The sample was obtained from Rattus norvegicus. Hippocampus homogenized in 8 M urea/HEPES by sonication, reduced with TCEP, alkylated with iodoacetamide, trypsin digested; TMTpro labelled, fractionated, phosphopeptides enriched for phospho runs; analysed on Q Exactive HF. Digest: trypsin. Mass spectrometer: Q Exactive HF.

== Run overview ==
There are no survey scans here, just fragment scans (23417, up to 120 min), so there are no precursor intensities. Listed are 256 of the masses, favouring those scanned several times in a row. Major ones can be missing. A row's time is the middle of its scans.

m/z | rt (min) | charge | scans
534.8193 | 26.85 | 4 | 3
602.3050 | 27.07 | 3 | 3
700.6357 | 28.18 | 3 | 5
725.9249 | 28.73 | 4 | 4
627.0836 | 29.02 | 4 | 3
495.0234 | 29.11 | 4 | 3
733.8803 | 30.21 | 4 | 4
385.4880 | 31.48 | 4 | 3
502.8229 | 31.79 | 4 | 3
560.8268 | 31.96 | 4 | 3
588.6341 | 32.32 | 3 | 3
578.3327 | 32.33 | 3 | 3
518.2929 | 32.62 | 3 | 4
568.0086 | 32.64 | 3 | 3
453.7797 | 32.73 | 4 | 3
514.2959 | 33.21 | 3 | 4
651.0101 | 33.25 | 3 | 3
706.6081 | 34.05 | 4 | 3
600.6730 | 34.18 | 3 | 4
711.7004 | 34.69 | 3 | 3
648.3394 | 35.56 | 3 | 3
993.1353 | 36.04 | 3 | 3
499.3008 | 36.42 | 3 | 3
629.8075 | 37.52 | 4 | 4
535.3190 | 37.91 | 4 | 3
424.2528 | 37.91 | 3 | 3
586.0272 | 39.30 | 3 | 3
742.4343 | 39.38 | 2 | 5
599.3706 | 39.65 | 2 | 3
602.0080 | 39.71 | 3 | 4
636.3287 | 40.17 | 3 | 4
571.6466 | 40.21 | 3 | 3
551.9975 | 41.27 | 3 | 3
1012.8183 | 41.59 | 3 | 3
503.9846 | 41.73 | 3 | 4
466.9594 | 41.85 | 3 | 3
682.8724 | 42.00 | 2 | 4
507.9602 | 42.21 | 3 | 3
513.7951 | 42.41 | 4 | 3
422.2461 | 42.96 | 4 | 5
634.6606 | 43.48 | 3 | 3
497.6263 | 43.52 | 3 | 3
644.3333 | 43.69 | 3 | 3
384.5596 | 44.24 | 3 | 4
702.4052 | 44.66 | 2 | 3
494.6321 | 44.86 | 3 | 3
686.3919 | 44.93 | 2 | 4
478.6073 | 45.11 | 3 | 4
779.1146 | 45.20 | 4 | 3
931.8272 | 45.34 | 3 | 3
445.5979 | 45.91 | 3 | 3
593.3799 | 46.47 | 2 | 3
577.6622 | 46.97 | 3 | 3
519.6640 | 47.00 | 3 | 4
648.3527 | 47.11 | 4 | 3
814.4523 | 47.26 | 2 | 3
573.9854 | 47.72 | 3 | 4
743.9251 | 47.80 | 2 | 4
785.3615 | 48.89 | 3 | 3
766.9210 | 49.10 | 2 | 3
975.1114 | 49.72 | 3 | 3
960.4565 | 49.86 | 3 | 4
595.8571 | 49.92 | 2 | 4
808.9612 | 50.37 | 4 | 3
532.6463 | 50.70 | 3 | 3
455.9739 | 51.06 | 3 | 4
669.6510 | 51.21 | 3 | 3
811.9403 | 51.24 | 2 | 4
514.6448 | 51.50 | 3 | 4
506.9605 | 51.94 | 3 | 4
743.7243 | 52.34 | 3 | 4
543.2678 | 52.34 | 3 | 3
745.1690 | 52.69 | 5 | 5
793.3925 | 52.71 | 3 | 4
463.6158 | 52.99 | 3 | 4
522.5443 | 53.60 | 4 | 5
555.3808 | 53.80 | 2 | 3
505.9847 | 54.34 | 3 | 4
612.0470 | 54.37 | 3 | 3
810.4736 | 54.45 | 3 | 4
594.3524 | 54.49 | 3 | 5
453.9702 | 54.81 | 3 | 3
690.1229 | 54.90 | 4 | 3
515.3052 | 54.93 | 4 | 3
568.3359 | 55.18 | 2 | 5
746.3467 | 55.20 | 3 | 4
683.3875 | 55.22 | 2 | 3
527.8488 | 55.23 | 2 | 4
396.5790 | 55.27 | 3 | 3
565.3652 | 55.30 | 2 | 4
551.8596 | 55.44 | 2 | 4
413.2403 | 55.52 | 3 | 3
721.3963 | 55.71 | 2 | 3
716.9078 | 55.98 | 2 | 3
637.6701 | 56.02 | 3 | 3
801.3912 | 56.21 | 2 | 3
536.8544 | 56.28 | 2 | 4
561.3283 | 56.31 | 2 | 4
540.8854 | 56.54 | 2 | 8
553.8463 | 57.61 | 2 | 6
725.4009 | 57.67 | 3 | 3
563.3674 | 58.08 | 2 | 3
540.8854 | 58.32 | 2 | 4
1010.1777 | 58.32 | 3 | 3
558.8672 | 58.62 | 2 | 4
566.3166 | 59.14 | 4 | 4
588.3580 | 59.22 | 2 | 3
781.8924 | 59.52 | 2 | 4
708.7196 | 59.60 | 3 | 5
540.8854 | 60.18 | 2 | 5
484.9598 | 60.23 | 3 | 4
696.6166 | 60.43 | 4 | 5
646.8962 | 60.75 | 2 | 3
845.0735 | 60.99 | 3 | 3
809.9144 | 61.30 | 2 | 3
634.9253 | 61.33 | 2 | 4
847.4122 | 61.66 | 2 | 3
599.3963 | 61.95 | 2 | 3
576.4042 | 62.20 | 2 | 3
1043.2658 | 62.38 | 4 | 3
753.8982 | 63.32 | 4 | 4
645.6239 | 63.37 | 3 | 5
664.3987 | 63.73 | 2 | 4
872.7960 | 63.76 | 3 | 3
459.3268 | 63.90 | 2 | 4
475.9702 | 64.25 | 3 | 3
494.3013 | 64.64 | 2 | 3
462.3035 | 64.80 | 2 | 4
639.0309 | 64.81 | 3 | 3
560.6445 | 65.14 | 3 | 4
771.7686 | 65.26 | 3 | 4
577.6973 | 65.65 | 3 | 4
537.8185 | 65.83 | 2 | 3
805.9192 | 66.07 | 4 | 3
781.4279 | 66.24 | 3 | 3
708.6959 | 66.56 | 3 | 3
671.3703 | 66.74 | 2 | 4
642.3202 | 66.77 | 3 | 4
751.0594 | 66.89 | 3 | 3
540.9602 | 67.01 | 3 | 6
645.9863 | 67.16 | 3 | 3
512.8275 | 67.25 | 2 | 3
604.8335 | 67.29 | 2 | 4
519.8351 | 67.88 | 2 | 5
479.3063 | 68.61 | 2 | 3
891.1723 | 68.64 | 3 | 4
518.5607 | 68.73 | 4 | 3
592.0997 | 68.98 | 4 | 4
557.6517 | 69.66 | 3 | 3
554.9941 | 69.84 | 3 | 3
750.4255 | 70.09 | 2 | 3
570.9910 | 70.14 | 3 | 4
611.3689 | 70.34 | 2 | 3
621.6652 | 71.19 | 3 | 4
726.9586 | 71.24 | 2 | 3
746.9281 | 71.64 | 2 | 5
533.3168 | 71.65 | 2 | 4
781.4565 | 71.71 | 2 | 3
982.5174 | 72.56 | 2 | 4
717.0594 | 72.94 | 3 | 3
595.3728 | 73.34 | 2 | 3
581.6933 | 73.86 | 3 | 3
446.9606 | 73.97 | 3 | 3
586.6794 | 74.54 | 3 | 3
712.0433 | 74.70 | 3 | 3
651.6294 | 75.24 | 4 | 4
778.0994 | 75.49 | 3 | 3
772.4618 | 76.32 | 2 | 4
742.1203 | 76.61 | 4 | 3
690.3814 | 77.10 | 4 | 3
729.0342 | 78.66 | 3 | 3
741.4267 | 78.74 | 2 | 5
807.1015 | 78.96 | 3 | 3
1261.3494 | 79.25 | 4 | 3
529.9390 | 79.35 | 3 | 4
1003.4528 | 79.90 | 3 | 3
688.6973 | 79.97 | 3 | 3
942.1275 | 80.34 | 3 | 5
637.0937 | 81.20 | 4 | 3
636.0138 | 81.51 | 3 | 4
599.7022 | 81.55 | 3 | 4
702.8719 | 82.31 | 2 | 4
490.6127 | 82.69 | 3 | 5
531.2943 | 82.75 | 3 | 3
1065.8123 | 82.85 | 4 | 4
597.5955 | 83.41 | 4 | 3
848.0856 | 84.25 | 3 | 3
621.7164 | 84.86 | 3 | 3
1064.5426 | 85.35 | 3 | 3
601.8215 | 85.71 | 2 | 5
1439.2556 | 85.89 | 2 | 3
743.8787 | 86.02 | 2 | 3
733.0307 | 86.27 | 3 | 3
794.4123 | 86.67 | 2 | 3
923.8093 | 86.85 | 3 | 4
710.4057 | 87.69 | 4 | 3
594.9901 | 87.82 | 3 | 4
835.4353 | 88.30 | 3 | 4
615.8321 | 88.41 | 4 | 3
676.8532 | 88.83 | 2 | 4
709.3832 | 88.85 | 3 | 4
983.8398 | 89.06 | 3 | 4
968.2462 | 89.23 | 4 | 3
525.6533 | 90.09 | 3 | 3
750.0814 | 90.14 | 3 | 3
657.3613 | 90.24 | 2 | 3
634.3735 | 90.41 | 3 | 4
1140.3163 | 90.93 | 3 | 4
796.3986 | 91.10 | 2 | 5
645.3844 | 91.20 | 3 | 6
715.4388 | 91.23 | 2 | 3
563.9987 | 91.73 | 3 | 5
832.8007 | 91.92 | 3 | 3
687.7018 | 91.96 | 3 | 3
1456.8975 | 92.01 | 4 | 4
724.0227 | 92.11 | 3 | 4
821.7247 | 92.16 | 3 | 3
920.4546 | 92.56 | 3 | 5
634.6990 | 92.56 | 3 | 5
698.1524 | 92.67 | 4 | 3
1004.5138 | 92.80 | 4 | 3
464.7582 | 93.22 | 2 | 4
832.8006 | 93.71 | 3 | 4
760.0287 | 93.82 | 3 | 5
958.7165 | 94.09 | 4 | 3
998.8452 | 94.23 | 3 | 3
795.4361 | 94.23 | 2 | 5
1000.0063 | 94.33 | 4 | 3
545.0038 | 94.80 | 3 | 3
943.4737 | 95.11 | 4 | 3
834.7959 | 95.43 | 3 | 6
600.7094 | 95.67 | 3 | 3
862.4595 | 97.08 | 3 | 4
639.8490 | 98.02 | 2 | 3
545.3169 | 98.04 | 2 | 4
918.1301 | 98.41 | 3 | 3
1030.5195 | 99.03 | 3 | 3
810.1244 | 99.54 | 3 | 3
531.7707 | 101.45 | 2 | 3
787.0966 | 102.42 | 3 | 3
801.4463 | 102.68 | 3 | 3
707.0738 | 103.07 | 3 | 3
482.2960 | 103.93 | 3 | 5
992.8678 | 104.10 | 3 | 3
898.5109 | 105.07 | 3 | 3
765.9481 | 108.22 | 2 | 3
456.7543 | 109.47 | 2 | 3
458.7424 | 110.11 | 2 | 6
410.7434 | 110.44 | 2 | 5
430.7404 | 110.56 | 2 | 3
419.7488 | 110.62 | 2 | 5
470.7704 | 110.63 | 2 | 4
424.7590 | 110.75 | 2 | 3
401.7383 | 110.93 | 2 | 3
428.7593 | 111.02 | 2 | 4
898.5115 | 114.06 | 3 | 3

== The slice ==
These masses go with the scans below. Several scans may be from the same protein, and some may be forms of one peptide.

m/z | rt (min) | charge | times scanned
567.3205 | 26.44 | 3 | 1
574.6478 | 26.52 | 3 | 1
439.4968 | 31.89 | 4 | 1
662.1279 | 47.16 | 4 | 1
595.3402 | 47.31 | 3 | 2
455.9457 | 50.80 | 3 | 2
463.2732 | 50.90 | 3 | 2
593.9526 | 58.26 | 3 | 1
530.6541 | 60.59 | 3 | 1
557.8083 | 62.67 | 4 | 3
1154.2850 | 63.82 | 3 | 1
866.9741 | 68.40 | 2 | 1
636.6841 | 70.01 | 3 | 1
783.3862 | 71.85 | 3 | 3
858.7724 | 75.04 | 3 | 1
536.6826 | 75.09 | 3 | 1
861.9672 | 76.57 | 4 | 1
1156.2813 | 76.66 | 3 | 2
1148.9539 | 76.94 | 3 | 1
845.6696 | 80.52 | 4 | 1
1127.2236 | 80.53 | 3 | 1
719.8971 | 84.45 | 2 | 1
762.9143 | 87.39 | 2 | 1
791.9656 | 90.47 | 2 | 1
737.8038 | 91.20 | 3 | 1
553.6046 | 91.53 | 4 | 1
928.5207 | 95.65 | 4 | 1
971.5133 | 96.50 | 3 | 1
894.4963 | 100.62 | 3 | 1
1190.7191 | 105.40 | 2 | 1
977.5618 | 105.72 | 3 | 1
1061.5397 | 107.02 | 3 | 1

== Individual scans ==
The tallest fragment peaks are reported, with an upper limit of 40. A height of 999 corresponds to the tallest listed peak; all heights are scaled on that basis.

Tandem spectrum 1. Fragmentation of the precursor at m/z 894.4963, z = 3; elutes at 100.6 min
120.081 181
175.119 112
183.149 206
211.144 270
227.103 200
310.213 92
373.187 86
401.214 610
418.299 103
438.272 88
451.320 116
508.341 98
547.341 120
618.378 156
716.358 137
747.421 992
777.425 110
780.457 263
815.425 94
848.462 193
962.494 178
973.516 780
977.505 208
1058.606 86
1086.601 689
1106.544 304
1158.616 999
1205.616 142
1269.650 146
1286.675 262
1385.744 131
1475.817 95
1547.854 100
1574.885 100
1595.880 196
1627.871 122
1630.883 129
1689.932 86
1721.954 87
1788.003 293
Potential peptides: {"[+304.2071]-LEAEPELPLVQPVFVTVDPER": 0.99}
Protein: Thymidine phosphorylase (Sco2, A0A8I5ZWG1)
Peak identities: 120.08 is imm(F); 175.12 is y(1); 183.15 is internal LP-28; 211.14 is internal LP; 227.10 is internal EP; 310.21 is internal PLV; 401.21 is y(3); 418.30 is b(1); 438.27 is internal PLVQ; 547.34 is b(2); 618.38 is b(3); 716.36 is y(6); 747.42 is b(4); 815.43 is y(7); 962.49 is y(8); 973.52 is b(6); 1058.61 is a(7); 1086.60 is b(7); 1158.62 is y(10); 1269.65 is y(11)-17; 1286.68 is y(11); 1385.74 is y(12); 1595.88 is y(14)

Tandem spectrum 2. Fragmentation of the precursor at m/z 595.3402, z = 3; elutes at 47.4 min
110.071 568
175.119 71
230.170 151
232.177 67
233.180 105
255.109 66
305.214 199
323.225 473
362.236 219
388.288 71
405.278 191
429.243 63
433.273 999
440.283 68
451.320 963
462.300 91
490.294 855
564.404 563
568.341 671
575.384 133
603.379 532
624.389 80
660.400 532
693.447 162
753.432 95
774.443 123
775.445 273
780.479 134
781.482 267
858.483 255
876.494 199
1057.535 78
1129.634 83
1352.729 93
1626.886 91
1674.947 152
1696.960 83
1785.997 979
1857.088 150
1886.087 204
Potential peptides: {"[+304.2071]-GQIGNTESELK[+304.2071]": 0.99}
Protein: Ganglioside-induced differentiation-associated protein 1 (Gdap1, D4A5X7)
Peak identities: 305.21 is tag ion; 362.24 is b(1); 451.32 is y(1); 462.30 is a(2); 490.29 is b(2); 564.40 is y(2); 575.38 is a(3); 603.38 is b(3); 660.40 is b(4); 693.45 is y(3); 774.44 is b(5); 780.48 is y(4)

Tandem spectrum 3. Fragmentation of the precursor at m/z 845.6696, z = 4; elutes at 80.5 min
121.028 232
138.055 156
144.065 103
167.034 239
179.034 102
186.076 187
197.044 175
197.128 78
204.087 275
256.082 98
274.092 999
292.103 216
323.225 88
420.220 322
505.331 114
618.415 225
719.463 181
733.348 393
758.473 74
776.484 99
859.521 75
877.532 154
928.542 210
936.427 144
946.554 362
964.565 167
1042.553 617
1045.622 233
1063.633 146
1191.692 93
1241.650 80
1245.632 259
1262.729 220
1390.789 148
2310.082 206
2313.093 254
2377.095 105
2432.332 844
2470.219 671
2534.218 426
Potential peptides: {"[+304.2071]-TVLTGTSVQAQPVLPTDSASR, carrying O-linked sugar of composition HexNAc1Hex1NeuAc2 (+947.323 Da) at an undetermined site": 0.90}
Protein: Brevican core protein (Bcan, P55068)
Peak identities: 138.06 is HexNAc fragment oxonium; 144.07 is HexNAc fragment oxonium; 186.08 is HexNAc-H2O oxonium; 197.13 is internal PV; 204.09 is HexNAc oxonium; 274.09 is NeuAc-H2O oxonium; 292.10 is NeuAc oxonium; 420.22 is y(4); 505.33 is b(2); 618.42 is b(3); 719.46 is b(4); 733.35 is y(7); 758.47 is b(5)-18; 776.48 is b(5); 859.52 is b(6)-18; 877.53 is b(6); 946.55 is b(7)-18; 964.57 is b(7); 1042.55 is y(10); 1045.62 is b(8)-18; 1063.63 is b(8); 1191.69 is b(9); 1241.65 is y(12); 1262.73 is b(10); 1390.79 is b(11); 2432.33 is Y0

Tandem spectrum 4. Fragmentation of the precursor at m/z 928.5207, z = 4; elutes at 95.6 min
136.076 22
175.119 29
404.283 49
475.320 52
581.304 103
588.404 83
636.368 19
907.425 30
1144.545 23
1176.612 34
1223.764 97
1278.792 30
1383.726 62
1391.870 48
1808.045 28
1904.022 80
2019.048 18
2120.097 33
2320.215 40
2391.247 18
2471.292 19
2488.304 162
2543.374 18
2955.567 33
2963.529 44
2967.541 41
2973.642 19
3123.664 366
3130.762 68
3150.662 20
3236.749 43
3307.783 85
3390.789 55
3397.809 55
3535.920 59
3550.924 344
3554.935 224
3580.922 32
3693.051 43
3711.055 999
Potential peptides: {"[+304.2071]-FRVALPAYPASLTDVSLVLSELRPNDSGVYR picked at isotope +1": 0.90}
Protein: Brevican core protein (Bcan, P55068)
Peak identities: 136.08 is imm(Y); 175.12 is y(1); 581.30 is y(5); 907.43 is y(8); 1176.61 is y(10); 1904.02 is y(17); 2019.05 is y(18); 2120.10 is y(19); 2320.22 is y(21); 2391.25 is y(22); 2471.29 is y(23)-17; 2488.30 is y(23); 3535.92 is b(30)

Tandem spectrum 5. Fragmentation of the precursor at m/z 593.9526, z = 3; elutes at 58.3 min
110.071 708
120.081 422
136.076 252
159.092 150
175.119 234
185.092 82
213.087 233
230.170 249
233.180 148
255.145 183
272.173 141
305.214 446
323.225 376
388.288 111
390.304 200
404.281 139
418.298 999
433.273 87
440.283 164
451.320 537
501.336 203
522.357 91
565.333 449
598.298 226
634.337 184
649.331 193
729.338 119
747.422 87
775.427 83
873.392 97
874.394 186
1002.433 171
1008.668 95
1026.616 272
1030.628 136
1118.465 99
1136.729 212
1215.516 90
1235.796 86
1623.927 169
Potential peptides: {"[+304.2071]-LM[+15.9949]PDEGSMYYPR picked at isotope +1": 0.99}
Protein: Ganglioside-induced differentiation-associated protein 1 (Gdap1, D4A5X7)
Peak identities: 136.08 is imm(Y); 175.12 is y(1); 255.15 is y(2)-17; 272.17 is y(2); 305.21 is tag ion; 390.30 is a(1); 418.30 is b(1); 501.34 is b(2)-64; 565.33 is b(2); 598.30 is y(4); 729.34 is y(5); 873.39 is y(7); 874.39 is y(7)+i; 1002.43 is y(8)

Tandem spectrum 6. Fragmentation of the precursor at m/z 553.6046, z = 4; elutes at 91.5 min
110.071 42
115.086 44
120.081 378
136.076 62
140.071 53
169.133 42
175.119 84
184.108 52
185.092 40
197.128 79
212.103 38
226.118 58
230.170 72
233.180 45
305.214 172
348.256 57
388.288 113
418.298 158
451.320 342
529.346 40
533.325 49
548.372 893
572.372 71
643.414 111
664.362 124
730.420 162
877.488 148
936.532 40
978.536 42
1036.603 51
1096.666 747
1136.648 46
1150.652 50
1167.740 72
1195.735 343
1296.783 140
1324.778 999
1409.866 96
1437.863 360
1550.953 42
Potential peptides: {"[+304.2071]-LMDK[+304.2071]VELLLPK[+304.2071]": 0.99}
Protein: Mitochondrial pyruvate carrier 2 (Mpc2, P38718)
Peak identities: 305.21 is tag ion; 418.30 is b(1); 451.32 is y(1); 548.37 is y(2); 664.36 is b(3); 1096.67 is b(4); 1167.74 is a(5); 1195.74 is b(5); 1296.78 is a(6); 1324.78 is b(6); 1409.87 is a(7); 1437.86 is b(7); 1550.95 is b(8)

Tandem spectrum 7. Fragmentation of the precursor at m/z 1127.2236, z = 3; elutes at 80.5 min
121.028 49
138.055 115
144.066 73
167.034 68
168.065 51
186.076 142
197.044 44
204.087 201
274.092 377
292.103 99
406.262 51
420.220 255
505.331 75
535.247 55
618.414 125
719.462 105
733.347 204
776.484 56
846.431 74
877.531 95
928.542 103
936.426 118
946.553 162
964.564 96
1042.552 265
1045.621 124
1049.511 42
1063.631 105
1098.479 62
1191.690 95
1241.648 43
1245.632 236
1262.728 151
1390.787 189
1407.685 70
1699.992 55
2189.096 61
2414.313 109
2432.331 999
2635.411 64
Potential peptides: {"[+304.2071]-TVLTGTSVQAQPVLPTDSASR, carrying O-linked sugar of composition HexNAc1Hex1NeuAc2 (+947.323 Da) at an undetermined site": 0.90}
Protein: Brevican core protein (Bcan, P55068)
Peak identities: 138.06 is HexNAc fragment oxonium; 144.07 is HexNAc fragment oxonium; 168.07 is HexNAc-2H2O oxonium; 186.08 is HexNAc-H2O oxonium; 204.09 is HexNAc oxonium; 274.09 is NeuAc-H2O oxonium; 292.10 is NeuAc oxonium; 406.26 is b(1); 420.22 is y(4); 505.33 is b(2); 535.25 is y(5); 618.41 is b(3); 719.46 is b(4); 733.35 is y(7); 776.48 is b(5); 846.43 is y(8); 877.53 is b(6); 946.55 is b(7)-18; 964.56 is b(7); 1042.55 is y(10); 1045.62 is b(8)-18; 1063.63 is b(8); 1191.69 is b(9); 1241.65 is y(12); 1262.73 is b(10); 1390.79 is b(11); 1699.99 is b(14); 2432.33 is Y0; 2635.41 is Y1

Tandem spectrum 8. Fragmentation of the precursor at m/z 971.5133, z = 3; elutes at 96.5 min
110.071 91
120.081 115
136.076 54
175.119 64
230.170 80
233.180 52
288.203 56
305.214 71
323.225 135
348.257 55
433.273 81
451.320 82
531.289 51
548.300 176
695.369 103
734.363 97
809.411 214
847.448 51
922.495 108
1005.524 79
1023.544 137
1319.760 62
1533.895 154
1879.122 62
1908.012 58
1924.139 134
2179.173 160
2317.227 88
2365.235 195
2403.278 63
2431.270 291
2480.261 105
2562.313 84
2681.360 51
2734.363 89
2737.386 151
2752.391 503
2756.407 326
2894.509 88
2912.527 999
Potential peptides: {"[+304.2071]-QN[+0.9840]ADISAMQDTINK[+304.2071]LENELR": 0.99}
Protein: Neurofilament light polypeptide (Nefl, P19527)
Peak identities: 175.12 is y(1); 288.20 is y(2); 305.21 is tag ion; 433.27 is b(1); 531.29 is y(4); 548.30 is b(2); 734.36 is b(4); 847.45 is b(5); 1005.52 is b(7); 1319.76 is y(8); 1533.90 is y(10); 1908.01 is y(13); 2179.17 is y(16); 2365.24 is y(18); 2480.26 is y(19); 2912.53 is precursor

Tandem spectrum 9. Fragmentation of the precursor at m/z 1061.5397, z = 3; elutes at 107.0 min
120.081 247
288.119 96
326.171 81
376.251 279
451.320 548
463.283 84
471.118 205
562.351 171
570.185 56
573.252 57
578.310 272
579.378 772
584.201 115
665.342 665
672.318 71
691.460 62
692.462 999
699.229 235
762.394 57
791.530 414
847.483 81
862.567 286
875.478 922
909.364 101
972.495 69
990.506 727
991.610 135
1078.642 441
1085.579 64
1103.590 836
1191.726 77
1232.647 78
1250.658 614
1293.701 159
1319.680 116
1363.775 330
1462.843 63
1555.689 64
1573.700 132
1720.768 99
Potential peptides: {"[+304.2071]-ASDSPIDLFC[+47.9847]GDFVGDISEAVIQK[+304.2071]": 0.85}
Protein: Guanine deaminase (Gda, Q9WTT6)
Peak identities: 120.08 is imm(F); 288.12 is internal SEA; 326.17 is internal PID; 376.25 is b(1); 451.32 is y(1); 463.28 is b(2); 471.12 is internal FC[+47.9847]GD; 562.35 is y(2)-17; 578.31 is b(3); 579.38 is y(2); 665.34 is b(4); 692.46 is y(3); 762.39 is b(5); 791.53 is y(4); 847.48 is a(6); 862.57 is y(5); 875.48 is b(6); 972.50 is b(7)-18; 990.51 is b(7); 991.61 is y(6); 1078.64 is y(7); 1085.58 is b(8)-18; 1103.59 is b(8); 1191.73 is y(8); 1232.65 is b(9)-18; 1250.66 is b(9); 1363.78 is y(10); 1462.84 is y(11); 1555.69 is b(12)-18; 1573.70 is b(12); 1720.77 is b(13)

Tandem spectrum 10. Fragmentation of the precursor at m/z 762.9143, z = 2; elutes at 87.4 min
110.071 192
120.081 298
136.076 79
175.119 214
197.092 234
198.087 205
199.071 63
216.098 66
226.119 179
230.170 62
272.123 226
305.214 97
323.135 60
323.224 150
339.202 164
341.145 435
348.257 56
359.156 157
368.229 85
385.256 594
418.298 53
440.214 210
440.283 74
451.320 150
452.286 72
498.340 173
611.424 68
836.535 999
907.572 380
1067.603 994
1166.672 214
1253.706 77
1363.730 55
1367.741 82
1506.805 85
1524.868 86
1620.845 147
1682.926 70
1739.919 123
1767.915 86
Potential peptides: {"[+42.0106]-TAGSVC[+57.0215]APQIIPLR": 0.99}
Protein: Double zinc ribbon and ankyrin repeat-containing protein 1 (Dzank1, D4A039)
Peak identities: 175.12 is y(1); 197.09 is b(2)-18; 198.09 is internal AGS-18; 216.10 is internal AGS; 226.12 is internal PQ; 272.12 is b(3); 339.20 is internal PQI; 341.15 is b(4)-18; 359.16 is b(4); 368.23 is y(3)-17; 385.26 is y(3); 440.21 is b(5)-18; 452.29 is internal PQII; 498.34 is y(4); 611.42 is y(5); 836.54 is y(7); 907.57 is y(8); 1067.60 is y(9); 1166.67 is y(10); 1253.71 is y(11)

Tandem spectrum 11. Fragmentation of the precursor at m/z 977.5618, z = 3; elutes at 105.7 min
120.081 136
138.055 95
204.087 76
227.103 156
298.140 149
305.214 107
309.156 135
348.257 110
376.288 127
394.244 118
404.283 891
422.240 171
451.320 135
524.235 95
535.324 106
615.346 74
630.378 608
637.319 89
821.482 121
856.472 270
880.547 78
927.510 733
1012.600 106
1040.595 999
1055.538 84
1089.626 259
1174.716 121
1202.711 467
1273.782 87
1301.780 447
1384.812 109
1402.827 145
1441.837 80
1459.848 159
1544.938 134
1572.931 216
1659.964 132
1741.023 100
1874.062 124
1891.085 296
Potential peptides: not identified

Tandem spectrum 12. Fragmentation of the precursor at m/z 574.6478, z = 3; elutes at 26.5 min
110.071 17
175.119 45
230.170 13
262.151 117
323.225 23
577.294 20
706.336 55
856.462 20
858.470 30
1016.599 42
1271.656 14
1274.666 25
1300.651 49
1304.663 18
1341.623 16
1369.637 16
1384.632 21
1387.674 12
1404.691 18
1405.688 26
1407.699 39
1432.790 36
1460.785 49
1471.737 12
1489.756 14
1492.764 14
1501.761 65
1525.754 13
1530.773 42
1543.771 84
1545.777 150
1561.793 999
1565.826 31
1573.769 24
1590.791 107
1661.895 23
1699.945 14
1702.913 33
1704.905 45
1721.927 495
Potential peptides: {"[+304.2071]-AAK[+304.2071]DEVSESR, carrying a sodium ion in place of a proton (+21.982 Da) at an undetermined site": 0.40}
Protein: Neurofilament light polypeptide (Nefl, P19527), if the peptide is right
Peak identities: 175.12 is y(1); 262.15 is y(2); 577.29 is y(5); 706.34 is y(6); 1016.60 is b(4); 1432.79 is a(8); 1460.79 is b(8); 1721.93 is precursor

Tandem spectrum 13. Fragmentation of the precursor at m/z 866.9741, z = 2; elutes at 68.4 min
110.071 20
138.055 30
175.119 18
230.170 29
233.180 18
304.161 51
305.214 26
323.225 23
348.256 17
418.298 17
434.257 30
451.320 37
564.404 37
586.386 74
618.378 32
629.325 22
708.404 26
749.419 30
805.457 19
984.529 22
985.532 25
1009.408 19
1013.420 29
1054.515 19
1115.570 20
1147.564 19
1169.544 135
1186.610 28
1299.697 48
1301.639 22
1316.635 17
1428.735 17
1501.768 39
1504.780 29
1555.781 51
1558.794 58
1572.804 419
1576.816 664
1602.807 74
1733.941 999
Potential peptides: {"[+304.2071]-ELAMPGEDLK[+304.2071] and a sodium ion in place of a proton (+21.982 Da), position not fixed by the fragments": 0.40}
Protein: Elongation factor Tu, mitochondrial (Tufm, P85834), if the peptide is right
Peak identities: 305.21 is tag ion; 434.26 is b(1); 451.32 is y(1); 564.40 is y(2); 618.38 is b(3); 749.42 is b(4); 984.53 is y(6); 985.53 is y(6)+i; 1054.52 is b(7); 1115.57 is y(7); 1169.54 is b(8); 1186.61 is y(8); 1299.70 is y(9)

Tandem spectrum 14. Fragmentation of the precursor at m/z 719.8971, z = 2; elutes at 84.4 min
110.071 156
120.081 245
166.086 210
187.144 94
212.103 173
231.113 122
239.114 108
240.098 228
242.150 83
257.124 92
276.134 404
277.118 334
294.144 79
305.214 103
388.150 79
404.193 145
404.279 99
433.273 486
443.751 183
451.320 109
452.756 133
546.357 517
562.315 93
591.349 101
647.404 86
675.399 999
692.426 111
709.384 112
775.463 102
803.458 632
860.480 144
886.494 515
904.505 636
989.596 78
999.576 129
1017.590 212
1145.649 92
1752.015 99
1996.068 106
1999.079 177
Potential peptides: {"[+304.2071]-QLEQTLQQF": 0.99}
Protein: Arfaptin-2 (Arfip2, Q6AY65)
Peak identities: 120.08 is imm(F); 166.09 is y(1); 242.15 is internal LQ; 257.12 is internal QQ; 276.13 is y(2)-18; 277.12 is y(2)-17; 294.14 is y(2); 305.21 is tag ion; 404.19 is y(3)-18; 433.27 is b(1); 546.36 is b(2); 647.40 is a(3); 675.40 is b(3); 775.46 is a(4); 803.46 is b(4); 886.49 is b(5)-18; 904.51 is b(5); 989.60 is a(6); 999.58 is b(6)-18; 1017.59 is b(6); 1145.65 is b(7)

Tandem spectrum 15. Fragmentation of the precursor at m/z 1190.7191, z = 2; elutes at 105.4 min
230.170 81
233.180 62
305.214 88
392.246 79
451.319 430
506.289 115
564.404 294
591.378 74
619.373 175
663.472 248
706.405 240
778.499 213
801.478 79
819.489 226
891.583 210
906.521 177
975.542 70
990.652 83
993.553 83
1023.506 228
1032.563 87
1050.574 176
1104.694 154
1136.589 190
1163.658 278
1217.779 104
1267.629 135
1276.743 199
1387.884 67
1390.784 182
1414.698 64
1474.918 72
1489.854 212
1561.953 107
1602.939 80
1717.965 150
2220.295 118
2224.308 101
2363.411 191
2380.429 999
Potential peptides: {"[+304.2071]-SNLSLSSGLLNVLDVLK[+304.2071]": 0.99}
Protein: Guanine deaminase (Gda, Q9WTT6)
Peak identities: 305.21 is tag ion; 392.25 is b(1); 451.32 is y(1); 506.29 is b(2); 564.40 is y(2); 591.38 is a(3); 619.37 is b(3); 663.47 is y(3); 706.41 is b(4); 778.50 is y(4); 801.48 is b(5)-18; 819.49 is b(5); 891.58 is y(5); 906.52 is b(6); 975.54 is b(7)-18; 990.65 is y(6); 993.55 is b(7); 1032.56 is b(8)-18; 1050.57 is b(8); 1104.69 is y(7); 1163.66 is b(9); 1217.78 is y(8); 1276.74 is b(10); 1387.88 is y(10); 1390.78 is b(11); 1474.92 is y(11); 1489.85 is b(12); 1561.95 is y(12); 1602.94 is b(13); 1717.97 is b(14); 2380.43 is precursor

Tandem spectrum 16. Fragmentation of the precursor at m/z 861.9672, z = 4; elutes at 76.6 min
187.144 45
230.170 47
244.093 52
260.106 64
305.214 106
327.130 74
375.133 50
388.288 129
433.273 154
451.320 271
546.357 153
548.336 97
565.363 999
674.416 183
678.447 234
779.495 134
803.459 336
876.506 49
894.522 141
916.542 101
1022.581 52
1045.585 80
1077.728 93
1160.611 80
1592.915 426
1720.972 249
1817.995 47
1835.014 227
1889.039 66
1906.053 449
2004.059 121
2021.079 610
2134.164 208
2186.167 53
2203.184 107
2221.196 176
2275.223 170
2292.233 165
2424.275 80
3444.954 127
Potential peptides: {"[+304.2071]-QLQELEDK[+304.2071]QNADISAMQDTINK[+304.2071]": 0.99}
Protein: Neurofilament light polypeptide (Nefl, P19527)
Peak identities: 244.09 is internal QD; 260.11 is internal MQ; 305.21 is tag ion; 375.13 is internal MQD; 433.27 is b(1); 451.32 is y(1); 546.36 is b(2); 548.34 is y(2)-17; 565.36 is y(2); 674.42 is b(3); 678.45 is y(3); 779.50 is y(4); 803.46 is b(4); 876.51 is y(5)-18; 894.52 is y(5); 916.54 is b(5); 1022.58 is y(6); 1045.59 is b(6); 1160.61 is b(7); 1592.92 is b(8); 1720.97 is b(9); 1818.00 is b(10)-17; 1835.01 is b(10); 1889.04 is b(11)-17; 1906.05 is b(11); 2004.06 is b(12)-17; 2021.08 is b(12); 2134.16 is b(13); 2203.18 is b(14)-18; 2221.20 is b(14); 2275.22 is b(15)-17; 2292.23 is b(15)

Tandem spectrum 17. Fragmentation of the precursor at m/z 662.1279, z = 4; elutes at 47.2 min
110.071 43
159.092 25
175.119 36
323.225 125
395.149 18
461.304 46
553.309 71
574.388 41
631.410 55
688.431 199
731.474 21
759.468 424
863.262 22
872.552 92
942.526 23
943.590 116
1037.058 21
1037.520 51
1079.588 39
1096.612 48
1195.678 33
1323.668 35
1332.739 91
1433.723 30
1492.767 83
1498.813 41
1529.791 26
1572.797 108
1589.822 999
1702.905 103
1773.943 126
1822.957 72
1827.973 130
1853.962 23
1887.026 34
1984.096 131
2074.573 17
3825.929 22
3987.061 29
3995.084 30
Potential peptides: {"[+304.2071]-GVLGGALAIPC[+57.0215]HVHHLRPPPSR": 0.99}
Protein: Brevican core protein (Bcan, P55068)
Peak identities: 110.07 is imm(H); 175.12 is y(1); 395.15 is internal PC[+57.0215]H; 461.30 is b(2); 553.31 is y(5); 574.39 is b(3); 631.41 is b(4); 688.43 is b(5); 731.47 is a(6); 759.47 is b(6); 872.55 is b(7); 942.53 is y(8)-17; 943.59 is b(8); 1079.59 is y(9)-17; 1096.61 is y(9); 1195.68 is y(10); 1332.74 is y(11); 1492.77 is y(12); 1572.80 is y(13)-17; 1589.82 is y(13); 1702.91 is y(14); 1773.94 is y(15); 1887.03 is y(16)

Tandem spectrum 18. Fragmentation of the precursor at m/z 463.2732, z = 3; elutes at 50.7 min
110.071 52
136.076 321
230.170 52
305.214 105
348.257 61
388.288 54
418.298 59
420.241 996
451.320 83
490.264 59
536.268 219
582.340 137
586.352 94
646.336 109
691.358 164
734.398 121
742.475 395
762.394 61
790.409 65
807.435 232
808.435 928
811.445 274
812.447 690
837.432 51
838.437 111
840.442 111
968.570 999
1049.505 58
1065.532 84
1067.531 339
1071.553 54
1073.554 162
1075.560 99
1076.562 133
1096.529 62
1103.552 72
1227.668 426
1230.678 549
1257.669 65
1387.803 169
Potential peptides: not identified

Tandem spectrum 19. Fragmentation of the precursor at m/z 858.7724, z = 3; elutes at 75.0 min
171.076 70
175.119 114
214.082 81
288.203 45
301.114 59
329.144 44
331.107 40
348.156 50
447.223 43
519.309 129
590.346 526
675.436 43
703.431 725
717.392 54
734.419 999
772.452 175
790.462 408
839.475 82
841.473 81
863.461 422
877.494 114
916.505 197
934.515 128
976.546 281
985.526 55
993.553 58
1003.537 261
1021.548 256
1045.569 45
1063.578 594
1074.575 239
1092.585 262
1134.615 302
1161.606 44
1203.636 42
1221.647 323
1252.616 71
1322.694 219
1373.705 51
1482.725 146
Potential peptides: {"[+304.2071]-DVALSSGSAC[+57.0215]TSASLEPSYVLR": 0.99}
Protein: Cysteine desulfurase (Nfs1, Q99P39)
Peak identities: 175.12 is y(1); 288.20 is y(2); 348.16 is internal PSY; 447.22 is internal PSYV; 519.31 is b(2); 590.35 is b(3); 675.44 is a(4); 703.43 is b(4); 717.39 is y(6)-17; 734.42 is y(6); 772.45 is b(5)-18; 790.46 is b(5); 863.46 is y(7); 877.49 is b(6); 916.51 is b(7)-18; 934.52 is b(7); 976.55 is y(8); 993.55 is a(8); 1003.54 is b(8)-18; 1021.55 is b(8); 1045.57 is y(9)-18; 1063.58 is y(9); 1074.58 is b(9)-18; 1092.59 is b(9); 1134.62 is y(10); 1203.64 is y(11)-18; 1221.65 is y(11); 1252.62 is b(10); 1322.69 is y(12); 1482.73 is y(13)

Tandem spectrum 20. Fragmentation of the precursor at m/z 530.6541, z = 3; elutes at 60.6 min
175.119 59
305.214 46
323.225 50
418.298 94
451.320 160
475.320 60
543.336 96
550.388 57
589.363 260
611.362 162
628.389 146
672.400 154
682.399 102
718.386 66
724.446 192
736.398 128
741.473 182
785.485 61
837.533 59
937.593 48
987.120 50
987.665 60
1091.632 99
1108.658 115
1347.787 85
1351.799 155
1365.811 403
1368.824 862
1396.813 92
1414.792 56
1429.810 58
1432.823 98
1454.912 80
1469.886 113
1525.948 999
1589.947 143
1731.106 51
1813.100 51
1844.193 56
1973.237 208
Potential peptides: {"[+304.2071]-LGNM[+15.9949]ILSLRPR": 0.99}
Protein: Ganglioside-induced differentiation-associated protein 1 (Gdap1, D4A5X7)
Peak identities: 175.12 is y(1); 305.21 is tag ion; 418.30 is b(1); 475.32 is b(2); 589.36 is b(3); 611.36 is y(5)-17; 628.39 is y(5); 672.40 is b(4)-64; 718.39 is b(4)-18; 724.45 is y(6)-17; 736.40 is b(4); 741.47 is y(6); 785.49 is b(5)-64; 837.53 is y(7)-17; 937.59 is y(8)-64; 1108.66 is y(10)-64; 1589.95 is precursor

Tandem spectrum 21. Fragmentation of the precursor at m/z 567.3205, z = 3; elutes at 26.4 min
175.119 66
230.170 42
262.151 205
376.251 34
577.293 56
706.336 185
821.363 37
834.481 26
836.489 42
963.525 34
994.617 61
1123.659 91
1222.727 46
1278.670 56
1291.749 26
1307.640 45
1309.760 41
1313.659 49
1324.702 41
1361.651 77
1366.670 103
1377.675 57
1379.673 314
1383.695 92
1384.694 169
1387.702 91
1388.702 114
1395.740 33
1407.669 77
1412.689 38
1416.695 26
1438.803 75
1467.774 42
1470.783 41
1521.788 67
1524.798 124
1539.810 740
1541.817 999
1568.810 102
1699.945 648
Potential peptides: {"[+304.2071]-AAK[+304.2071]DEVSESR": 0.99}
Protein: Neurofilament light polypeptide (Nefl, P19527)
Peak identities: 175.12 is y(1); 262.15 is y(2); 376.25 is b(1); 577.29 is y(5); 706.34 is y(6); 821.36 is y(7); 994.62 is b(4); 1123.66 is b(5); 1222.73 is b(6); 1291.75 is b(7)-18; 1309.76 is b(7); 1324.70 is y(9); 1438.80 is b(8); 1699.95 is precursor

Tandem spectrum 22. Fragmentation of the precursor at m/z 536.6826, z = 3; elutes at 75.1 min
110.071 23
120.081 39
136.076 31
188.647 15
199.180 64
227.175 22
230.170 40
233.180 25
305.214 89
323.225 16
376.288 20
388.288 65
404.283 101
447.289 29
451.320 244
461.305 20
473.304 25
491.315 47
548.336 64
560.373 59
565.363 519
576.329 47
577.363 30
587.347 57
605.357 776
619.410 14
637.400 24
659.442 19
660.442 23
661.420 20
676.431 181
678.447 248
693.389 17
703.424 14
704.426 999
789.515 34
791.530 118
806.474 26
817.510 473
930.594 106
Potential peptides: {"[+304.2071]-VSNVLLINK[+304.2071]": 0.99}
Protein: Guanine deaminase (Gda, Q9WTT6)
Peak identities: 199.18 is internal LL-28; 227.18 is internal LL; 305.21 is tag ion; 376.29 is a(1); 404.28 is b(1); 451.32 is y(1); 473.30 is b(2)-18; 491.32 is b(2); 548.34 is y(2)-17; 565.36 is y(2); 577.36 is a(3); 587.35 is b(3)-18; 605.36 is b(3); 661.42 is y(3)-17; 676.43 is a(4); 678.45 is y(3); 704.43 is b(4); 789.52 is a(5); 791.53 is y(4); 817.51 is b(5); 930.59 is b(6)

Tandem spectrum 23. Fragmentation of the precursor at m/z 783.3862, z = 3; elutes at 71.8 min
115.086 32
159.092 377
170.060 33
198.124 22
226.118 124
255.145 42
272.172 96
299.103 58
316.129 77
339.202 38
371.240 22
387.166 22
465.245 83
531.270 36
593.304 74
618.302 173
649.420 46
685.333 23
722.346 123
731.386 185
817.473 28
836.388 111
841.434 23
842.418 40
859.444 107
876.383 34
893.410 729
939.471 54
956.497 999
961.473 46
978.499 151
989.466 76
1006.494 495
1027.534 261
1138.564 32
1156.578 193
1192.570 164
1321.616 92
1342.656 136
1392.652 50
Potential peptides: {"[+304.2071]-C[+57.0215]QENGLWEAPQISC[+57.0215]VPR": 0.99}
Protein: Brevican core protein (Bcan, P55068)
Peak identities: 159.09 is imm(W); 198.12 is internal PQ-28; 226.12 is internal PQ; 255.15 is y(2)-17; 272.17 is y(2); 316.13 is internal WE; 339.20 is internal PQI; 371.24 is y(3); 387.17 is internal WEA; 465.25 is b(1); 531.27 is y(4); 593.30 is b(2); 618.30 is y(5); 685.33 is internal PQISC[+57.0215]V; 722.35 is b(3); 731.39 is y(6); 836.39 is b(4); 841.43 is y(7)-18; 842.42 is y(7)-17; 859.44 is y(7); 876.38 is b(5)-17; 893.41 is b(5); 939.47 is y(8)-17; 956.50 is y(8); 978.50 is a(6); 989.47 is b(6)-17; 1006.49 is b(6); 1027.53 is y(9); 1138.56 is y(10)-18; 1156.58 is y(10); 1192.57 is b(7); 1321.62 is b(8); 1342.66 is y(11); 1392.65 is b(9)

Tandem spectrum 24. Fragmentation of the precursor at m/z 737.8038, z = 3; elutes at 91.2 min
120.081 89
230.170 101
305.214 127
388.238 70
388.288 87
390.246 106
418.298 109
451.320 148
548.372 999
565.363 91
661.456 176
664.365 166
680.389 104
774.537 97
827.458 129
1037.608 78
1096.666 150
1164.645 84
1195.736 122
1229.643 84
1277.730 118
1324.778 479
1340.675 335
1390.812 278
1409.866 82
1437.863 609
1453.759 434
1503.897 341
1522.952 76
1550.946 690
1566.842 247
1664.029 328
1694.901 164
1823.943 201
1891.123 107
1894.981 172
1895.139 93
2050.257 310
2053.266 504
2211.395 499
Same neutral mass as scan 6, at another charge and at about the same time. The peaks in common include scan 6's b(3), b(4), b(5), b(6), b(7), b(8), y(1) and y(2).
Potential peptides: {"[+304.2071]-LMDK[+304.2071]VELLLPK[+304.2071]": 0.99}
Protein: Mitochondrial pyruvate carrier 2 (Mpc2, P38718)
Peak identities: 305.21 is tag ion; 418.30 is b(1); 451.32 is y(1); 548.37 is y(2); 661.46 is y(3); 664.37 is b(3); 774.54 is y(4); 1096.67 is b(4); 1195.74 is b(5); 1324.78 is b(6); 1409.87 is a(7); 1437.86 is b(7); 1522.95 is a(8); 1550.95 is b(8); 1664.03 is b(9); 2211.40 is precursor

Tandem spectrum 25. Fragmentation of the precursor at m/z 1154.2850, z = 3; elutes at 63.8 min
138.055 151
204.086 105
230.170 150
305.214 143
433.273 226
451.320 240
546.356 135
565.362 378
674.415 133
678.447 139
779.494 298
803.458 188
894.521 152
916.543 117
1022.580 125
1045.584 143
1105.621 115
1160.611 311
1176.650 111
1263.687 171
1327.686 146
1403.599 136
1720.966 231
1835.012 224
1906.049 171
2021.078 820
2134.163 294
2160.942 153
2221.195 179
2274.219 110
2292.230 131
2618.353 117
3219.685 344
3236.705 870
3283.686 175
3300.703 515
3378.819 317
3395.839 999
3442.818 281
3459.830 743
Against scan 16, this peptide measures about 15.99 Da heavier. Shared peaks include scan 16's b(14), b(15), y(1), y(2), y(3), y(4), y(5) and y(6).
Potential peptides: {"[+304.2071]-QLQELEDK[+304.2071]QNADISAM[+15.9949]QDTINK[+304.2071]": 0.99}
Protein: Neurofilament light polypeptide (Nefl, P19527)
Peak identities: 305.21 is tag ion; 433.27 is b(1); 451.32 is y(1); 546.36 is b(2); 565.36 is y(2); 674.42 is b(3); 678.45 is y(3); 779.49 is y(4); 803.46 is b(4); 894.52 is y(5); 916.54 is b(5); 1022.58 is y(6); 1045.58 is b(6); 1105.62 is y(7)-64; 1160.61 is b(7); 1176.65 is y(8)-64; 1263.69 is y(9)-64; 1327.69 is y(9); 1720.97 is b(9); 1835.01 is b(10); 1906.05 is b(11); 2021.08 is b(12); 2134.16 is b(13); 2221.20 is b(14); 2274.22 is b(15)-18; 2292.23 is b(15); 2618.35 is b(18)-64

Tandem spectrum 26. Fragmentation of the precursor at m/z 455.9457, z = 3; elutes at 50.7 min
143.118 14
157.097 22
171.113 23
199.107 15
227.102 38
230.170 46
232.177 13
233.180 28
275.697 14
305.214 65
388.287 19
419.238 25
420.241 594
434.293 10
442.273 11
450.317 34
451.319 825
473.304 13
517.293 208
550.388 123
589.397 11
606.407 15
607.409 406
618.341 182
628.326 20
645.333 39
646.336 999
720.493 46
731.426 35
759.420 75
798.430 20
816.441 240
Potential peptides: {"[+304.2071]-DPELGVK[+304.2071]": 0.99}
Protein: Elongation factor Tu, mitochondrial (Tufm, P85834)
Peak identities: 143.12 is internal LG-28; 157.10 is internal GV; 171.11 is internal LG; 199.11 is internal PE-28; 227.10 is internal PE; 275.70 is y(2)^2; 305.21 is tag ion; 420.24 is b(1); 434.29 is y(1)-17; 451.32 is y(1); 517.29 is b(2); 550.39 is y(2); 589.40 is y(3)-18; 607.41 is y(3); 618.34 is a(3); 628.33 is b(3)-18; 646.34 is b(3); 720.49 is y(4); 731.43 is a(4); 759.42 is b(4); 798.43 is b(5)-18; 816.44 is b(5)

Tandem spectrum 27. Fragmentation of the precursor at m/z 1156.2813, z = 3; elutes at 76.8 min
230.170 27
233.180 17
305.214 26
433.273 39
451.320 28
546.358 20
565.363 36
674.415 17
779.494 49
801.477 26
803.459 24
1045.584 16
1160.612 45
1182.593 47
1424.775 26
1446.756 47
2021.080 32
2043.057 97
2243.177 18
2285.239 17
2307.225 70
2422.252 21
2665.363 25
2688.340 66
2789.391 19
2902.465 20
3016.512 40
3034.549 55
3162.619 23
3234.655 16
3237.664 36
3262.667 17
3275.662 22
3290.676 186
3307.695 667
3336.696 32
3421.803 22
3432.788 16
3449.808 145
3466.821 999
Relative to scan 16, the neutral mass is about 21.98 Da heavier. Recurring here: that scan's b(2), b(3), b(4), b(6), b(7), y(1), y(2) and y(4). Moved by the same mass: that scan's b(12) to 2043.06, b(14) to 2243.18.
Potential peptides: {"[+304.2071]-QLQELEDK[+304.2071]QNADISAMQDTINK[+304.2071] + a sodium ion in place of a proton (+21.982 Da) (site open)": 0.90}
Protein: Neurofilament light polypeptide (Nefl, P19527)
Peak identities: 305.21 is tag ion; 433.27 is b(1); 451.32 is y(1); 546.36 is b(2); 565.36 is y(2); 674.42 is b(3); 779.49 is y(4); 803.46 is b(4); 1045.58 is b(6); 1160.61 is b(7); 1424.78 is y(10); 2043.06 is b(12); 2243.18 is b(14); 2307.23 is y(15); 2422.25 is y(16); 2688.34 is b(18); 2789.39 is b(19); 2902.47 is b(20); 3016.51 is b(21); 3034.55 is y(21); 3466.82 is precursor

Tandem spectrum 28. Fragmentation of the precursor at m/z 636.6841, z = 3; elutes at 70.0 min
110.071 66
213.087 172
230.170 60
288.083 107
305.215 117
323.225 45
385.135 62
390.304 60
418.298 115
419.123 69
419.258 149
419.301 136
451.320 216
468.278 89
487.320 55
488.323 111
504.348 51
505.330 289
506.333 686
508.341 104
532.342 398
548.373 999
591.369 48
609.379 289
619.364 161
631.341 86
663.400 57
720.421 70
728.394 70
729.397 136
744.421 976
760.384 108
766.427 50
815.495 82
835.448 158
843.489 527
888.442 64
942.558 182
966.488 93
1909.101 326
Potential peptides: {"[+304.2071]-NLPDVVMN[+0.9840]GDPK[+304.2071]": 0.99}
Protein: Cysteine desulfurase (Nfs1, Q99P39)
Peak identities: 213.09 is internal PD; 288.08 is internal N[+0.9840]GD; 305.22 is tag ion; 385.14 is internal N[+0.9840]GDP; 419.12 is internal MN[+0.9840]GD; 419.26 is b(1); 451.32 is y(1); 504.35 is a(2); 532.34 is b(2); 548.37 is y(2); 663.40 is y(3); 720.42 is y(4); 744.42 is b(4); 815.50 is a(5); 835.45 is y(5); 843.49 is b(5); 942.56 is b(6); 966.49 is y(6)

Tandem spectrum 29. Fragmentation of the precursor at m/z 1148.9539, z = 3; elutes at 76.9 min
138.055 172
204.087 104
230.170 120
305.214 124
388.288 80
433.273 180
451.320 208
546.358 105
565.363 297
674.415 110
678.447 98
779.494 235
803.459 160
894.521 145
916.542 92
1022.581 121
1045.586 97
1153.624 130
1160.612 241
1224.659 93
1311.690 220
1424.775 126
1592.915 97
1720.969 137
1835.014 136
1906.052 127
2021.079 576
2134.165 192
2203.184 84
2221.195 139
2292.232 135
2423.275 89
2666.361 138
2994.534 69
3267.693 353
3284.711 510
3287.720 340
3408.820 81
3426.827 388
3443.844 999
Same neutral mass as scan 16, in a different charge state and at about the same time. Shared peaks include scan 16's b(14), b(15), y(1), y(2), y(3), y(4), y(5) and y(6).
Potential peptides: {"[+304.2071]-QLQELEDK[+304.2071]QNADISAMQDTINK[+304.2071]": 0.99}
Protein: Neurofilament light polypeptide (Nefl, P19527)
Peak identities: 305.21 is tag ion; 433.27 is b(1); 451.32 is y(1); 546.36 is b(2); 565.36 is y(2); 674.42 is b(3); 678.45 is y(3); 779.49 is y(4); 803.46 is b(4); 894.52 is y(5); 916.54 is b(5); 1022.58 is y(6); 1045.59 is b(6); 1153.62 is y(7); 1160.61 is b(7); 1224.66 is y(8); 1311.69 is y(9); 1424.78 is y(10); 1592.92 is b(8); 1720.97 is b(9); 1835.01 is b(10); 1906.05 is b(11); 2021.08 is b(12); 2134.17 is b(13); 2203.18 is b(14)-18; 2221.20 is b(14); 2292.23 is b(15); 2423.28 is b(16); 2666.36 is b(18); 2994.53 is b(21)

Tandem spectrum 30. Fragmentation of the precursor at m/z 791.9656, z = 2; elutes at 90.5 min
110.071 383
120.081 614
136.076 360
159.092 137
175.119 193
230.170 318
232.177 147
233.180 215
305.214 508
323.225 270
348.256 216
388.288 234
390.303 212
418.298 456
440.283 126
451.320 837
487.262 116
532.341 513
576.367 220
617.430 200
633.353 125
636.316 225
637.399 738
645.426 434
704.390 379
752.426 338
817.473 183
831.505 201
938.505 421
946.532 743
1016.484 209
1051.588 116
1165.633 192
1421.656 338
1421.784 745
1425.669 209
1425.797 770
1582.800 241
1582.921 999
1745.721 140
Potential peptides: {"[+304.2071]-LNIWDWK[+304.2071]": 0.99}
Protein: Pre-mRNA-processing factor 17 (Cdc40, B2RYC1)
Peak identities: 159.09 is imm(W); 305.21 is tag ion; 390.30 is a(1); 418.30 is b(1); 451.32 is y(1); 532.34 is b(2); 617.43 is a(3); 637.40 is y(2); 645.43 is b(3); 752.43 is y(3); 831.51 is b(4); 938.51 is y(4); 946.53 is b(5); 1051.59 is y(5); 1165.63 is y(6); 1582.92 is precursor

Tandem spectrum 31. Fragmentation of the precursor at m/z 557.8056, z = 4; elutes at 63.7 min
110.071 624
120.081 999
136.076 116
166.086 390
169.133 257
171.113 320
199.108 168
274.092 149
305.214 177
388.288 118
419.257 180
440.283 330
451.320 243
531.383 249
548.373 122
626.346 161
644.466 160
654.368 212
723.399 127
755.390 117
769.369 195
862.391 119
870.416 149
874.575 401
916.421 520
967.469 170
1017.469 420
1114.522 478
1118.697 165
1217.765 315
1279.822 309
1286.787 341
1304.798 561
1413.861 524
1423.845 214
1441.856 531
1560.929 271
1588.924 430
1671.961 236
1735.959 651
Potential peptides: {"[+304.2071]-HK[+304.2071]PFVSHFMPVM[+15.9949]F": 0.45, "[+304.2071]-HK[+304.2071]PFVSHFM[+15.9949]PVMF": 0.45, "[+304.2071]-HK[+304.2071]PFVSHFMP[+15.9949]VMF": 0.05}
Protein: Elongation factor Tu, mitochondrial (Tufm, P85834)
Peak identities, taking the likeliest candidate: 110.07 is imm(H); 120.08 is imm(F); 166.09 is y(1); 305.21 is tag ion; 874.58 is b(2); 1118.70 is b(4); 1217.77 is b(5); 1286.79 is b(6)-18; 1304.80 is b(6); 1413.86 is a(7); 1423.85 is b(7)-18; 1441.86 is b(7); 1560.93 is a(8); 1588.92 is b(8)

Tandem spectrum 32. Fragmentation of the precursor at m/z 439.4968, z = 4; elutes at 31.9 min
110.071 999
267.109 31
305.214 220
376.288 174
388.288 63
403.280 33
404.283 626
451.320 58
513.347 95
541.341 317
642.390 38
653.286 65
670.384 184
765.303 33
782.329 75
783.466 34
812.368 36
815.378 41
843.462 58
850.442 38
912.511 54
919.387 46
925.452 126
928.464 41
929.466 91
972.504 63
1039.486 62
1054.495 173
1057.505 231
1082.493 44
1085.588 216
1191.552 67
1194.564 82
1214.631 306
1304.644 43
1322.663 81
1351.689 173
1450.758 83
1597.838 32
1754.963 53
Potential peptides: not identified

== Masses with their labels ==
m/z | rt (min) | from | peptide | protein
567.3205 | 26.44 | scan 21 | [+304.2071]-AAK[+304.2071]DEVSESR | Nefl
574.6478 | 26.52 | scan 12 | [+304.2071]-AAK[+304.2071]DEVSESR plus a sodium ion in place of a proton (+21.982 Da), site not determined (only a guess) | Nefl, if the peptide is right
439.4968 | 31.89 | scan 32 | unassigned | -
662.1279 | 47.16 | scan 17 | [+304.2071]-GVLGGALAIPC[+57.0215]HVHHLRPPPSR | Bcan
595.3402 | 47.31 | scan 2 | [+304.2071]-GQIGNTESELK[+304.2071] | Gdap1
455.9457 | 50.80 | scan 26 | [+304.2071]-DPELGVK[+304.2071] | Tufm
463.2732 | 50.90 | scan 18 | unassigned | -
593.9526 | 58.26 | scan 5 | [+304.2071]-LM[+15.9949]PDEGSMYYPR picked at isotope +1 | Gdap1
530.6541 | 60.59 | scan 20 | [+304.2071]-LGNM[+15.9949]ILSLRPR | Gdap1
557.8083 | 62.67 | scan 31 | [+304.2071]-HK[+304.2071]PFVSHFMPVM[+15.9949]F (site uncertain) | Tufm
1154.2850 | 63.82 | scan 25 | [+304.2071]-QLQELEDK[+304.2071]QNADISAM[+15.9949]QDTINK[+304.2071] | Nefl
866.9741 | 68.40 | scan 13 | [+304.2071]-ELAMPGEDLK[+304.2071] + a sodium ion in place of a proton (+21.982 Da) (site open) (only a guess) | Tufm, if the peptide is right
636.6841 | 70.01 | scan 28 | [+304.2071]-NLPDVVMN[+0.9840]GDPK[+304.2071] | Nfs1
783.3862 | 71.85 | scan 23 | [+304.2071]-C[+57.0215]QENGLWEAPQISC[+57.0215]VPR | Bcan
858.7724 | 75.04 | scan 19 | [+304.2071]-DVALSSGSAC[+57.0215]TSASLEPSYVLR | Nfs1
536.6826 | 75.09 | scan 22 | [+304.2071]-VSNVLLINK[+304.2071] | Gda
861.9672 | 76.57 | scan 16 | [+304.2071]-QLQELEDK[+304.2071]QNADISAMQDTINK[+304.2071] | Nefl
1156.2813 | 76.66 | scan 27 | [+304.2071]-QLQELEDK[+304.2071]QNADISAMQDTINK[+304.2071] with a sodium ion in place of a proton (+21.982 Da); the site is not settled | Nefl
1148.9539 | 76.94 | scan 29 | [+304.2071]-QLQELEDK[+304.2071]QNADISAMQDTINK[+304.2071] | Nefl
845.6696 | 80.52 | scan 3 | [+304.2071]-TVLTGTSVQAQPVLPTDSASR, carrying O-linked sugar of composition HexNAc1Hex1NeuAc2 (+947.323 Da) at an undetermined site | Bcan
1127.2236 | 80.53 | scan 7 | [+304.2071]-TVLTGTSVQAQPVLPTDSASR with O-linked sugar of composition HexNAc1Hex1NeuAc2 (+947.323 Da) (unlocalised) | Bcan
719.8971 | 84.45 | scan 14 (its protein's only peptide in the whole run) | [+304.2071]-QLEQTLQQF | Arfip2 (rests on one peptide)
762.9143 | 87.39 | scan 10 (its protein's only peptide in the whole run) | [+42.0106]-TAGSVC[+57.0215]APQIIPLR | Dzank1 (rests on one peptide)
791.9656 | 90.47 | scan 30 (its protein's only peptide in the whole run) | [+304.2071]-LNIWDWK[+304.2071] | Cdc40 (rests on one peptide)
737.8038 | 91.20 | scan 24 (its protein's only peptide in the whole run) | [+304.2071]-LMDK[+304.2071]VELLLPK[+304.2071] | Mpc2 (rests on one peptide)
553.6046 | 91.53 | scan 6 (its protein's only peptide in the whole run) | [+304.2071]-LMDK[+304.2071]VELLLPK[+304.2071] | Mpc2 (rests on one peptide)
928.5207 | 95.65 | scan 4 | [+304.2071]-FRVALPAYPASLTDVSLVLSELRPNDSGVYR picked at isotope +1 | Bcan
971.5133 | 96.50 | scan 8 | [+304.2071]-QN[+0.9840]ADISAMQDTINK[+304.2071]LENELR | Nefl
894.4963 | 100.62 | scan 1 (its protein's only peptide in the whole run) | [+304.2071]-LEAEPELPLVQPVFVTVDPER | Sco2 (rests on one peptide)
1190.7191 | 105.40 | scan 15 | [+304.2071]-SNLSLSSGLLNVLDVLK[+304.2071] | Gda
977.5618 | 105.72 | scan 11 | unassigned | -
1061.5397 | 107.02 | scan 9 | [+304.2071]-ASDSPIDLFC[+47.9847]GDFVGDISEAVIQK[+304.2071] | Gda

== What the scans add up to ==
- Scans 2, 5 and 20: 3 peptides of Ganglioside-induced differentiation-associated protein 1 (Gdap1, D4A5X7). These scans cover residues 173-184, 226-236 and 408-418 of its 422 residues.
- Scans 3, 4, 7, 17 and 23: 4 peptides of Brevican core protein (Bcan, P55068). These scans cover residues 46-67, 105-135, 594-614 and 834-850 of its 883 residues.
- Scans 8, 16, 21, 25, 27 and 29: 3 peptides of Neurofilament light polypeptide (Nefl, P19527). These scans cover residues 301-310 and 333-360 of its 542 residues. Scan 12 may belong here too.
- Scans 9, 15 and 22: 3 peptides of Guanine deaminase (Gda, Q9WTT6). These scans cover residues 304-320, 349-357 and 404-427 of its 454 residues.
- Scans 19 and 28: 2 peptides of Cysteine desulfurase (Nfs1, Q99P39). These scans cover residues 330-341 and 366-387 of its 451 residues.
- Scans 26 and 31: 2 peptides of Elongation factor Tu, mitochondrial (Tufm, P85834). These scans cover residues 228-234 and 367-379 of its 452 residues. Scan 13 may belong here too.